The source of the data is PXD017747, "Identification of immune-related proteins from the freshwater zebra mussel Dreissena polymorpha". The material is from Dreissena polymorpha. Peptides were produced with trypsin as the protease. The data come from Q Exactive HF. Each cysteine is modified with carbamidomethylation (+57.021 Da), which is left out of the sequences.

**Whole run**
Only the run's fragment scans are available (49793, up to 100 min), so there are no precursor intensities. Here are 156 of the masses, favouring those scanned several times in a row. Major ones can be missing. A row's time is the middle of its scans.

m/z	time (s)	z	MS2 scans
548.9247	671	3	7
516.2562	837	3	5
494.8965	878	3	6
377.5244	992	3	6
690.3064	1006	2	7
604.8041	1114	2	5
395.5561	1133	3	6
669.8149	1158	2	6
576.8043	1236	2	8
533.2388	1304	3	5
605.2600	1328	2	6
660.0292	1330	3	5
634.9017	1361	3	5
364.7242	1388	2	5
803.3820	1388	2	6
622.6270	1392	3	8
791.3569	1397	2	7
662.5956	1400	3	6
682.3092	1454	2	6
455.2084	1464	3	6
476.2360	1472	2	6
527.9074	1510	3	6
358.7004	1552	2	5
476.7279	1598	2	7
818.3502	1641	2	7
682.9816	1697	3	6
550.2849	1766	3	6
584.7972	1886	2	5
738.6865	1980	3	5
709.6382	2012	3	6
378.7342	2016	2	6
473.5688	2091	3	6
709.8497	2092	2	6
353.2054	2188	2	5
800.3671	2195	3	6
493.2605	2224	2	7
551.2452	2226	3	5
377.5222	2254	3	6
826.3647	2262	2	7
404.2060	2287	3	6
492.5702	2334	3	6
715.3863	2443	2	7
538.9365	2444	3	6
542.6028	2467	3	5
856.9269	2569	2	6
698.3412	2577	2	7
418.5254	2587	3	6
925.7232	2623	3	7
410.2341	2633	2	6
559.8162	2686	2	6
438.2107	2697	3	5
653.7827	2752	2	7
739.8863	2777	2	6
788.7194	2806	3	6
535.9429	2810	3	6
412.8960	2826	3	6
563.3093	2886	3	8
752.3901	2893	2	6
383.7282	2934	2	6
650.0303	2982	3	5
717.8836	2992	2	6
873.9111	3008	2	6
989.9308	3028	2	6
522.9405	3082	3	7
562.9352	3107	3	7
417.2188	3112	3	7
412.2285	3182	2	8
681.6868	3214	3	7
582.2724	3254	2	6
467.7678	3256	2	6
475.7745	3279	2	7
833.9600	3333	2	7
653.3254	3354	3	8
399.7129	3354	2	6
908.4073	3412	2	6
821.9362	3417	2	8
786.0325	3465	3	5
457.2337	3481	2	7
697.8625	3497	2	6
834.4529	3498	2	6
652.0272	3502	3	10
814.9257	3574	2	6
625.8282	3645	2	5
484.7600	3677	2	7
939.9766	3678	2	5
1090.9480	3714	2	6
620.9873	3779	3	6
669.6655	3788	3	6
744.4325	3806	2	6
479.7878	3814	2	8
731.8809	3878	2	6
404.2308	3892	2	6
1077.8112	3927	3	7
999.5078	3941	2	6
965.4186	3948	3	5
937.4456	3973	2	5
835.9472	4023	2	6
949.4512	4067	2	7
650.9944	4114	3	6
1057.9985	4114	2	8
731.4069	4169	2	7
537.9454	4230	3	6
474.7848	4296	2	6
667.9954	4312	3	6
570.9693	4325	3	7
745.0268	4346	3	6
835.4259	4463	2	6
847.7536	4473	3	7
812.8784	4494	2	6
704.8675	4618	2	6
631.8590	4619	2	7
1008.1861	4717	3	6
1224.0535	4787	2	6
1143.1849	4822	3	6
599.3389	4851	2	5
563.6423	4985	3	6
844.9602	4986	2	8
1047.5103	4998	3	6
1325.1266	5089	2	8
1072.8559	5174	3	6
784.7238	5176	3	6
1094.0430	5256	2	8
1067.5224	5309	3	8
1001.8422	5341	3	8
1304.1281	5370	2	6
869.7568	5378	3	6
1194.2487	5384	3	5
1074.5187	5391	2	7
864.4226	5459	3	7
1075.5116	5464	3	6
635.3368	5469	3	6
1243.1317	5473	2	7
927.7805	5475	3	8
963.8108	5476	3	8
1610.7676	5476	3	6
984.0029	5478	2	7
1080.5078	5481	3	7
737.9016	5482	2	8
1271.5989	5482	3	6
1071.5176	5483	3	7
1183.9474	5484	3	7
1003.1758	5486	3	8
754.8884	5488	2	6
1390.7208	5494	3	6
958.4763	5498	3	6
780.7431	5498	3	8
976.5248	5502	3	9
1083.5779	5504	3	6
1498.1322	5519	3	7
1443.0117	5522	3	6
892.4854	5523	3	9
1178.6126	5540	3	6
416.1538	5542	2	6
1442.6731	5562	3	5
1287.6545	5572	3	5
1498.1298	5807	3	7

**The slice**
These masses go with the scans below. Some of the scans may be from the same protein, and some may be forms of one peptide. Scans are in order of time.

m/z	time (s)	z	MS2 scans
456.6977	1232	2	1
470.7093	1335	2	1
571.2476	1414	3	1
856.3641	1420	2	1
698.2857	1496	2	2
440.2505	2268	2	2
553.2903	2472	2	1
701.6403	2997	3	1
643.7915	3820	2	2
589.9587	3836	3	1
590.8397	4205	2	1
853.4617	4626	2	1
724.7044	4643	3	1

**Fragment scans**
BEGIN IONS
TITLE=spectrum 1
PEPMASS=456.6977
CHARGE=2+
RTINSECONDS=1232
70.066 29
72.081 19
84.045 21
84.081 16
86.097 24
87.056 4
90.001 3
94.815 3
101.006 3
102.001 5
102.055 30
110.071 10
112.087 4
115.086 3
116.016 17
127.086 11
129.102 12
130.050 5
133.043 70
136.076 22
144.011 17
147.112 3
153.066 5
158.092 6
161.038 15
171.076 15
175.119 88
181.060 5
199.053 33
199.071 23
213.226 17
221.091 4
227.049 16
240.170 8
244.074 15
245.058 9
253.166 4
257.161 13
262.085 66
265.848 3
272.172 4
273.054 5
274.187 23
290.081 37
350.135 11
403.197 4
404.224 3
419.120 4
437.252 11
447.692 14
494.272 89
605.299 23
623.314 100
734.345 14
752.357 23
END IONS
Peak identities: 623.314 y5 | 494.272 y4 | 175.119 y1 | 133.043 a1 | 262.085 a2 | 290.081 b2 | 102.055 immonium E | 605.299 y5-H2O | 752.357 y6 | 274.187 y2 | 136.076 immonium Y | 84.045 immonium E-H2O | 72.081 immonium V | 447.692 prec-H2O 2+ | 734.345 y6-H2O | 257.161 y2-NH3 | 350.135 internal-EGY | 437.252 y3 | 158.092 y1-NH3 | 221.091 internal-GY | 419.120 b3 | 112.087 immonium R-NH3
Proposed peptide: CEEGYVR, high, 99%

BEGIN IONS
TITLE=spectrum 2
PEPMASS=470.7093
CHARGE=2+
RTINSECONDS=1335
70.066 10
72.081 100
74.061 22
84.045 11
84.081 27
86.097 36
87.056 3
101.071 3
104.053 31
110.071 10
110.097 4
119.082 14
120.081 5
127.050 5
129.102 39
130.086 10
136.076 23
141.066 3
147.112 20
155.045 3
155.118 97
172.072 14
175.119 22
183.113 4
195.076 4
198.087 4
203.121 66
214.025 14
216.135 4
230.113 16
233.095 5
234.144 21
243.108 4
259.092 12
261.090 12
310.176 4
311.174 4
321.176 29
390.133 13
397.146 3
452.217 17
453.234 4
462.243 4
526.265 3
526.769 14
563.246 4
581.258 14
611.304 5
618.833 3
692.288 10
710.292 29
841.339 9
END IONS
Peak identities: 72.081 immonium V | 203.121 a2 | 129.102 y1-H2O | 104.053 immonium M | 321.176 y3 | 84.081 immonium K-NH3 | 234.144 y2 | 147.112 y1 | 452.217 y4 | 581.258 y5 | 390.133 internal-MEE | 261.090 internal-ME | 259.092 internal-EE | 84.045 immonium E-H2O | 130.086 y1-NH3 | 692.288 y6-H2O | 841.339 y7 | 233.095 internal-ME-CO | 563.246 y5-H2O | 216.135 y2-H2O
Proposed peptide: VMEEMSSK, high, 99%

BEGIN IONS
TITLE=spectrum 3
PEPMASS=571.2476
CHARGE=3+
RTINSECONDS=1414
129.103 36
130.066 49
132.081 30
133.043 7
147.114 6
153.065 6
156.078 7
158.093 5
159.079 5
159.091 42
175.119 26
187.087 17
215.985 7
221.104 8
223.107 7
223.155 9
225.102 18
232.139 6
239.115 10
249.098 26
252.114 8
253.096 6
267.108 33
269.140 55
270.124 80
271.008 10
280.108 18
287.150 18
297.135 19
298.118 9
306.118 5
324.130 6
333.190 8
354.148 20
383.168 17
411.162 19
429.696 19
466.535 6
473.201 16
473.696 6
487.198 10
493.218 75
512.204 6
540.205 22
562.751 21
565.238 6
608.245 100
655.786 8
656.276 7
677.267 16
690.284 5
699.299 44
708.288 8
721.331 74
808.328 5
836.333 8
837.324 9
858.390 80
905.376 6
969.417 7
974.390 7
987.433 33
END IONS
Peak identities: 608.245 y5 | 858.390 y7 | 493.218 y4 | 721.331 y6 | 699.299 y12 2+ | 159.091 immonium W | 267.108 internal-EH | 987.433 y8 | 175.119 y1 | 249.098 internal-EH-H2O | 562.751 y9 2+ | 354.148 b6-H2O 2+ | 411.162 internal-SGEH | 429.696 y7 2+ | 297.135 b2-H2O | 287.150 a2 | 239.115 internal-EH-CO | 487.198 b8-H2O 2+ | 298.118 b2-NH3 | 837.324 b7-NH3 | 655.786 y11 2+ | 836.333 b7-H2O | 333.190 y3 | 969.417 y8-H2O | 974.390 b8-NH3 | 133.043 immonium C(cam) | 565.238 prec-H2O 3+ | 324.130 internal-GEH | 232.139 y2 | 466.535 y12 3+ | 690.284 b11 2+ | 158.093 y1-NH3 | 306.118 internal-GEH-H2O
Proposed peptide: QWSGEHEHIDCTGR, high, 99%

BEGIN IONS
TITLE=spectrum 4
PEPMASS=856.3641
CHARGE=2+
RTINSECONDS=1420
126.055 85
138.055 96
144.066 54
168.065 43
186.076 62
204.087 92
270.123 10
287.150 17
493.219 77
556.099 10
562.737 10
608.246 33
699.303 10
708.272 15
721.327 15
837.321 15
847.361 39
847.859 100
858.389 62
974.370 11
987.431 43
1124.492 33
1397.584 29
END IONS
Same neutral mass as scan 3, at another charge and at about the same time. Shared peaks include scan 3's y4, y5, y6, y7, y8 and y12 2+.
Peak identities: 847.859 prec-NH3 2+ | 493.219 y4 | 858.389 y7 | 987.431 y8 | 847.361 prec-H2O 2+ | 608.246 y5 | 1124.492 y9 | 1397.584 y12 | 287.150 a2 | 837.321 b7-NH3 | 721.327 y6 | 708.272 b6-NH3 | 974.370 b8-NH3 | 699.303 y12 2+
Proposed peptide: QWSGEHEHIDCTGR, high, 99%

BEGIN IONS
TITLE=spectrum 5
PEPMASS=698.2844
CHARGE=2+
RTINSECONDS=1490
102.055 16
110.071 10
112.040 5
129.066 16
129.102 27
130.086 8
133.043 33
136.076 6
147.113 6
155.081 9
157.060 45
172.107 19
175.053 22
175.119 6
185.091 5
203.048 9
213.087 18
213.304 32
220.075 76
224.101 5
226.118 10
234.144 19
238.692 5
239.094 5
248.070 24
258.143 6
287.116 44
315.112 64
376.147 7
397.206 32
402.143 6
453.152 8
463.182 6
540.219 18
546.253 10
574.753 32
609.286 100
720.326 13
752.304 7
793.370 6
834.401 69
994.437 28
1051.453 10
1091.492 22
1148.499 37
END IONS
Peak identities: 609.286 y5 | 220.075 a2 | 834.401 y7 | 315.112 internal-PGC | 1148.499 y10 | 133.043 a1 | 397.206 y3 | 574.753 y10 2+ | 994.437 y8 | 129.102 y1-H2O | 248.070 b2 | 234.144 y2 | 540.219 internal-PGCPQ | 213.087 internal-PD | 720.326 y6-NH3 | 1051.453 y9 | 226.118 internal-PQ | 155.081 internal-PG | 130.086 y1-NH3 | 376.147 internal-PDY | 147.113 y1 | 136.076 immonium Y | 402.143 b4 | 463.182 internal-PDYS | 185.091 internal-SP
Proposed peptide: CSPGCPQPDYSK, high, 99%

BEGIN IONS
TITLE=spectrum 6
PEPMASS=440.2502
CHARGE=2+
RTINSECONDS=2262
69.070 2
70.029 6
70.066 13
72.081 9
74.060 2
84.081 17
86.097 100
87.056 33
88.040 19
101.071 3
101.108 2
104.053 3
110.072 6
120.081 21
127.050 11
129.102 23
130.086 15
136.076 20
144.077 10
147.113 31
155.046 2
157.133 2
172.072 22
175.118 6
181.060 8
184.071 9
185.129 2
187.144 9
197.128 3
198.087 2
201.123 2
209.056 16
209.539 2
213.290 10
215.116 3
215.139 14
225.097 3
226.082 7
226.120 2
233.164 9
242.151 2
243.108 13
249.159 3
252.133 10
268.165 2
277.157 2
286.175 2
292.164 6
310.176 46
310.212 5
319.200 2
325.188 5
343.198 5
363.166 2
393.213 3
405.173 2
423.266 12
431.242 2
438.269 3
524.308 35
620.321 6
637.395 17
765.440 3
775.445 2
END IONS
Peak identities: 86.097 immonium L/I | 310.176 y2 | 524.308 y4 | 87.056 a1 | 147.113 y1 | 129.102 y1-H2O | 172.072 b2 | 136.076 immonium Y | 637.395 y5 | 84.081 immonium K-NH3 | 130.086 y1-NH3 | 215.139 internal-IT | 243.108 b3 | 423.266 y3 | 144.077 a2 | 187.144 internal-IT-CO | 226.082 b3-NH3 | 292.164 y2-H2O | 343.198 internal-GAIT | 225.097 b3-H2O | 197.128 internal-IT-H2O | 215.116 a3 | 286.175 internal-AIT | 155.046 b2-NH3 | 74.060 immonium T | 319.200 y5 2+ | 268.165 internal-AIT-H2O | 431.242 prec-H2O 2+ | 242.151 internal-GAI | 157.133 internal-AI-CO | 185.129 internal-AI | 101.108 immonium K
Proposed peptide: NGAITIYK, high, 99%

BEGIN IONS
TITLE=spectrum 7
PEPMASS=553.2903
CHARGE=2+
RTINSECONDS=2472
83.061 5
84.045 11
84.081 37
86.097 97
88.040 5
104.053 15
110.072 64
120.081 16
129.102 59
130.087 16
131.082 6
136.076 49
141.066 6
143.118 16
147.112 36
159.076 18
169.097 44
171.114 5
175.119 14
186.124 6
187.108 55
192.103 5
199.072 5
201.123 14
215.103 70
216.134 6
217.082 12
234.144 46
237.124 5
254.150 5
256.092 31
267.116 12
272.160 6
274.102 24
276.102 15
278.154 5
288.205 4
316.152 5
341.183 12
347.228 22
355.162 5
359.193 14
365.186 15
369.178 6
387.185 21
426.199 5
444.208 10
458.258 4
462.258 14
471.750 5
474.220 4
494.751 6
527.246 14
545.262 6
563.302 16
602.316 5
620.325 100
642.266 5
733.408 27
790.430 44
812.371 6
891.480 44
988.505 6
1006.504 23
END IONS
Peak identities: 620.325 y6 | 86.097 immonium L/I | 215.103 b2 | 129.102 y1-H2O | 187.108 a2 | 234.144 y2 | 790.430 y8 | 891.480 y9 | 84.081 immonium K-NH3 | 147.112 y1 | 256.092 internal-DTG-H2O | 733.408 y7 | 274.102 internal-DTG | 1006.504 y10 | 347.228 y3 | 387.185 internal-DTGL | 159.076 internal-TG | 563.302 y5 | 130.087 y1-NH3 | 143.118 internal-GL-CO | 462.258 y4 | 201.123 internal-IS | 217.082 internal-DT | 216.134 y2-H2O | 494.751 y10-H2O 2+ | 272.160 internal-TGL | 141.066 internal-TG-H2O | 131.082 internal-TG-CO | 355.162 b4-H2O | 316.152 b3 | 602.316 y6-H2O | 199.072 internal-DT-H2O | 171.114 internal-GL | 254.150 internal-TGL-H2O | 88.040 immonium D
Proposed peptide: VDTGLGTDISK, high, 99%

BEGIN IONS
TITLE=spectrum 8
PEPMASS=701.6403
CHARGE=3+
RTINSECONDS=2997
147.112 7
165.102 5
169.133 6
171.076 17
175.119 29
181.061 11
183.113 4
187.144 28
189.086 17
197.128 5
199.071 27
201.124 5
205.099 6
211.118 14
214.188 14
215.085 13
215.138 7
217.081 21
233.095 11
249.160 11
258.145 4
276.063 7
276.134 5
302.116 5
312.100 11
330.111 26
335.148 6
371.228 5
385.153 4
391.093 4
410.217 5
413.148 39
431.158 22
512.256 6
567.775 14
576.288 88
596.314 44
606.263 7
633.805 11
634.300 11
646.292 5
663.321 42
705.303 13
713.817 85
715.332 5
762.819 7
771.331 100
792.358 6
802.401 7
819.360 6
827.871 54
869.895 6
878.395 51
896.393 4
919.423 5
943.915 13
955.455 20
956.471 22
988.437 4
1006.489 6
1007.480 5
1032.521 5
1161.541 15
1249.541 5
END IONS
Peak identities: 771.331 y12 2+ | 576.288 y9 2+ | 713.817 y11 2+ | 827.871 y13 2+ | 878.395 y14 2+ | 663.321 y5 | 175.119 y1 | 187.144 internal-TL-CO | 199.071 b2-H2O | 330.111 b3-H2O | 431.158 b4-H2O | 217.081 b2 | 189.086 a2 | 567.775 y9-NH3 2+ | 215.085 internal-MT-H2O | 705.303 y11-NH3 2+ | 943.915 y15 2+ | 633.805 y10 2+ | 233.095 internal-MT | 762.819 y12-NH3 2+ | 276.063 internal-DC | 215.138 internal-TL | 802.401 y6-NH3 | 512.256 y8 2+ | 205.099 internal-GF | 1006.489 y8-NH3 | 819.360 y13-NH3 2+ | 410.217 y6 2+ | 197.128 internal-TL-H2O | 646.292 y5-NH3 | 391.093 internal-DCD
Proposed peptide: ESMTLDCDQGFRPYNNR, high, 99%

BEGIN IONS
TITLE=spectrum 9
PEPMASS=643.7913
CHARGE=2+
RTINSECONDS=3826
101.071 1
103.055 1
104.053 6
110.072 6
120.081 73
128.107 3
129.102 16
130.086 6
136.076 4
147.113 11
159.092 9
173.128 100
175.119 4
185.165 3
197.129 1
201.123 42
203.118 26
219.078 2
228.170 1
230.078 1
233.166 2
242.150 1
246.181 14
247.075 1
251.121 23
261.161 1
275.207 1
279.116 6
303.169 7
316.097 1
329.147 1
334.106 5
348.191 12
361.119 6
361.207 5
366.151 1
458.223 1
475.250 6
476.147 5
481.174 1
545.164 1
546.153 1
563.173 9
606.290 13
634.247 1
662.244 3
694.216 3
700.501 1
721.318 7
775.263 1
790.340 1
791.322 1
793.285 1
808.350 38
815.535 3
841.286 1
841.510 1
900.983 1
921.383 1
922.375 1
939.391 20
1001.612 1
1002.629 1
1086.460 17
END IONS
Peak identities: 173.128 a2 | 120.081 immonium F | 201.123 b2 | 808.350 y7 | 251.121 internal-FM-CO | 939.391 y8 | 1086.460 y9 | 129.102 y1-H2O | 246.181 y2 | 606.290 y5 | 348.191 b3 | 147.113 y1 | 721.318 y6 | 104.053 immonium M | 361.119 internal-DMN | 130.086 y1-NH3 | 279.116 internal-FM | 475.250 y4 | 361.207 y3 | 476.147 internal-DMND | 334.106 internal-MSD | 219.078 internal-MS | 233.166 internal-LF-CO | 481.174 internal-FMSD | 230.078 internal-ND | 921.383 y8-H2O | 228.170 y2-H2O | 791.322 y7-NH3 | 247.075 internal-DM | 458.223 y4-NH3 | 790.340 y7-H2O | 261.161 internal-LF | 316.097 internal-MSD-H2O | 329.147 internal-NDV | 366.151 internal-FMS
Proposed peptide: SLFMSDMNDVK, high, 99%

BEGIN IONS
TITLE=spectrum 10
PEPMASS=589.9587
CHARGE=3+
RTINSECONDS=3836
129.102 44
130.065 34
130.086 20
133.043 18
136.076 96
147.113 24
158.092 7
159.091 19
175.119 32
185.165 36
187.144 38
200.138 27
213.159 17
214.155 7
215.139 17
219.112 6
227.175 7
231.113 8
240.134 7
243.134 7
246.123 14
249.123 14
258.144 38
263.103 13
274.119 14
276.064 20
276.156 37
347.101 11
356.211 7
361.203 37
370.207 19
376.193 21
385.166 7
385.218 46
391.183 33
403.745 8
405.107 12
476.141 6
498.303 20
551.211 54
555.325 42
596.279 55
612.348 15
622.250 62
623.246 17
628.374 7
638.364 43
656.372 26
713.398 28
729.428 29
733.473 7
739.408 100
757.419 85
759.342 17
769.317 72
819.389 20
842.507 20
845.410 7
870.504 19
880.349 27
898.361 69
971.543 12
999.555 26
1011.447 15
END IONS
Peak identities: 739.408 b7-H2O | 757.419 b7 | 769.317 y6 | 898.361 y7 | 622.250 y5 | 551.211 y4 | 385.218 b3 | 129.102 y1-H2O | 638.364 b6-H2O | 555.325 b5 | 187.144 internal-TI-CO | 258.144 y2-H2O | 276.156 y2 | 391.183 y3 | 729.428 a7 | 880.349 y7-H2O | 999.555 b9 | 656.372 b6 | 147.113 y1 | 276.064 internal-CD | 498.303 b4 | 130.086 y1-NH3 | 842.507 a8 | 370.207 b7-H2O 2+ | 870.504 b8 | 133.043 immonium C(cam) | 215.139 internal-TI | 1011.447 y8 | 405.107 internal-CDE | 347.101 internal-ACD | 243.134 internal-IE | 628.374 a6 | 385.166 y6 2+ | 219.112 internal-FA | 476.141 internal-ACDE
Proposed peptide: RIDIGTTIEFACDEK, high, 99%

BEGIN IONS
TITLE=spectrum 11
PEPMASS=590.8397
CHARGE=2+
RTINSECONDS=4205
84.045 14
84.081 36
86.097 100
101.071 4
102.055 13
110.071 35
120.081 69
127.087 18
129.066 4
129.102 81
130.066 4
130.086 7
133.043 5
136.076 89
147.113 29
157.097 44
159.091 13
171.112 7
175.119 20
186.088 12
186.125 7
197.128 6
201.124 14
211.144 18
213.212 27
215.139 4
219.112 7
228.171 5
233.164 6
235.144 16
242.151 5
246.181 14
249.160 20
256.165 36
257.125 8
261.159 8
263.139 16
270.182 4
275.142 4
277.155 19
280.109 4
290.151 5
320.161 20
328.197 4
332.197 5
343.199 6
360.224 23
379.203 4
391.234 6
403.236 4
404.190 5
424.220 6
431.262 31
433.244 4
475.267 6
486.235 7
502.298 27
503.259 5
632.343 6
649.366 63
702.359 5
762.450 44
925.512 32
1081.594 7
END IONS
Peak identities: 86.097 immonium L/I | 136.076 immonium Y | 129.102 a2 | 120.081 immonium F | 649.366 y6 | 762.450 y7 | 157.097 b2 | 84.081 immonium K-NH3 | 256.165 b3 | 925.512 y8 | 431.262 y4 | 147.113 y1 | 502.298 y5 | 360.224 y3 | 320.161 internal-GVY | 249.160 internal-YL-CO | 277.155 internal-YL | 235.144 internal-VY-CO | 263.139 internal-VY | 246.181 y2 | 186.088 internal-AN | 257.125 internal-AAN | 261.159 internal-LF | 1081.594 y10 | 130.086 y1-NH3 | 219.112 internal-FA | 343.199 y3-NH3 | 424.220 internal-YLF | 632.343 y6-NH3 | 233.164 internal-LF-CO | 332.197 internal-LFA | 290.151 internal-FAA | 404.190 internal-FAAN | 228.171 a3 | 403.236 internal-LFAA | 433.244 internal-GVYL
Proposed peptide: VGVYLFAANVK, high, 99%

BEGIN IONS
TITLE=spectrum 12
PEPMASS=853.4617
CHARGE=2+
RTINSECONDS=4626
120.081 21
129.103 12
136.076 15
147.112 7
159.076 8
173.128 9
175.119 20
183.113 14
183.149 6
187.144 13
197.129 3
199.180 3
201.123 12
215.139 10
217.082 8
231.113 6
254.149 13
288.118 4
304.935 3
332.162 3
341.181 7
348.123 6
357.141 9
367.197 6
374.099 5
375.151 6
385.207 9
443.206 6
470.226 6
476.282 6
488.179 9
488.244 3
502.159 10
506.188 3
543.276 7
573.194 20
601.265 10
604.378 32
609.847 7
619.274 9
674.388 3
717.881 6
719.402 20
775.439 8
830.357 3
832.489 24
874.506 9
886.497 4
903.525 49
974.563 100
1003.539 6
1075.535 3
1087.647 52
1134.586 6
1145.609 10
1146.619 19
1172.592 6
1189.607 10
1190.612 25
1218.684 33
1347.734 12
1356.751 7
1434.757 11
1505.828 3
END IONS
Peak identities: 974.563 y9 | 1087.647 y10 | 903.525 y8 | 1218.684 y11 | 604.378 y5 | 832.489 y7 | 719.402 y6 | 175.119 y1 | 183.113 b2-H2O | 254.149 b3-H2O | 1347.734 y12 | 201.123 b2 | 1434.757 y13 | 601.265 b6-H2O | 619.274 b6 | 173.128 a2 | 159.076 internal-SA | 217.082 internal-SE | 609.847 y11 2+ | 341.181 b4-H2O | 375.151 internal-SASE | 476.282 y4 | 470.226 b5-H2O | 348.123 internal-SEM | 717.881 y13 2+ | 288.118 internal-ASE | 886.497 y8-NH3
Proposed peptide: LSASEMIAALN(+0.98)KTSLR, high, 99%

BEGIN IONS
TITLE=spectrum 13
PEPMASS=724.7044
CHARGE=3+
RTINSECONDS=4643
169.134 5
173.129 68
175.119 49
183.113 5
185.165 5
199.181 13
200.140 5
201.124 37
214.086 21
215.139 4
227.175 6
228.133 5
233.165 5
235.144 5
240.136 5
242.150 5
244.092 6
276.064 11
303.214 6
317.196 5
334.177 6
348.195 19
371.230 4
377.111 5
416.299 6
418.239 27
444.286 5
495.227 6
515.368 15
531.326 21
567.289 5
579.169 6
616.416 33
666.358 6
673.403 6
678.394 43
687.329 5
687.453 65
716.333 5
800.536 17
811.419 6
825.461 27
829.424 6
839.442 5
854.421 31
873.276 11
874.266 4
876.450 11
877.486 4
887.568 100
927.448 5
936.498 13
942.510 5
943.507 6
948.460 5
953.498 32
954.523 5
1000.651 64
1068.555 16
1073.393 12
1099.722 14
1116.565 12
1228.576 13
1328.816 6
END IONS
Peak identities: 887.568 y8 | 173.129 a2 | 687.453 y6 | 175.119 y1 | 201.124 b2 | 616.416 y5 | 348.195 b3 | 800.536 y7 | 515.368 y4 | 416.299 y3 | 303.214 y2 | 495.227 b4 | 183.113 b2-H2O | 200.140 y3-NH3 2+ | 839.442 y15 2+ | 444.286 y8 2+
Proposed peptide: SLFM(+15.99)SDMN(+0.98)DVKSIATVIKR, fairly high, 90%

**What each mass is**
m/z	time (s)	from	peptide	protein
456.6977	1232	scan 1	CEEGYVR	Uncharacterized protein (A0A9D4FLN7)
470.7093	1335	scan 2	VMEEMSSK	Uncharacterized protein (A0A9D4FLN7)
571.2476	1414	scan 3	QWSGEHEHIDCTGR	Uncharacterized protein (A0A9D4FLN7)
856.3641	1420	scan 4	QWSGEHEHIDCTGR	Uncharacterized protein (A0A9D4FLN7)
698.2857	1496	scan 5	CSPGCPQPDYSK	Uncharacterized protein (A0A9D4FLN7)
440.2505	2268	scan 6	NGAITIYK	Uncharacterized protein (A0A9D4FLN7)
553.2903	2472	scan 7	VDTGLGTDISK	Uncharacterized protein (A0A9D4FLN7)
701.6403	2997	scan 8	ESMTLDCDQGFRPYNNR	Uncharacterized protein (A0A9D4FLN7)
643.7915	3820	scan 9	SLFMSDMNDVK	Uncharacterized protein (A0A9D4FLN7)
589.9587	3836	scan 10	RIDIGTTIEFACDEK	Uncharacterized protein (A0A9D4FLN7)
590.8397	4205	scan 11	VGVYLFAANVK	Uncharacterized protein (A0A9D4FLN7)
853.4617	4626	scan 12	LSASEMIAALN(+0.98)KTSLR	Uncharacterized protein (A0A9D4FLN7)
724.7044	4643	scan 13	SLFM(+15.99)SDMN(+0.98)DVKSIATVIKR	Uncharacterized protein (A0A9D4FLN7)

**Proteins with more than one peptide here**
- Scans 1, 2, 3, 4, 5, 6, 7, 8, 9, 10, 11, 12 and 13: 12 peptides of Uncharacterized protein (DPMN_154730, A0A9D4FLN7). These scans cover residues 108-119, 160-166, 235-242, 249-265, 367-381, 396-428, 497-507, 516-531, 535-545 and 614-621 of its 641 residues.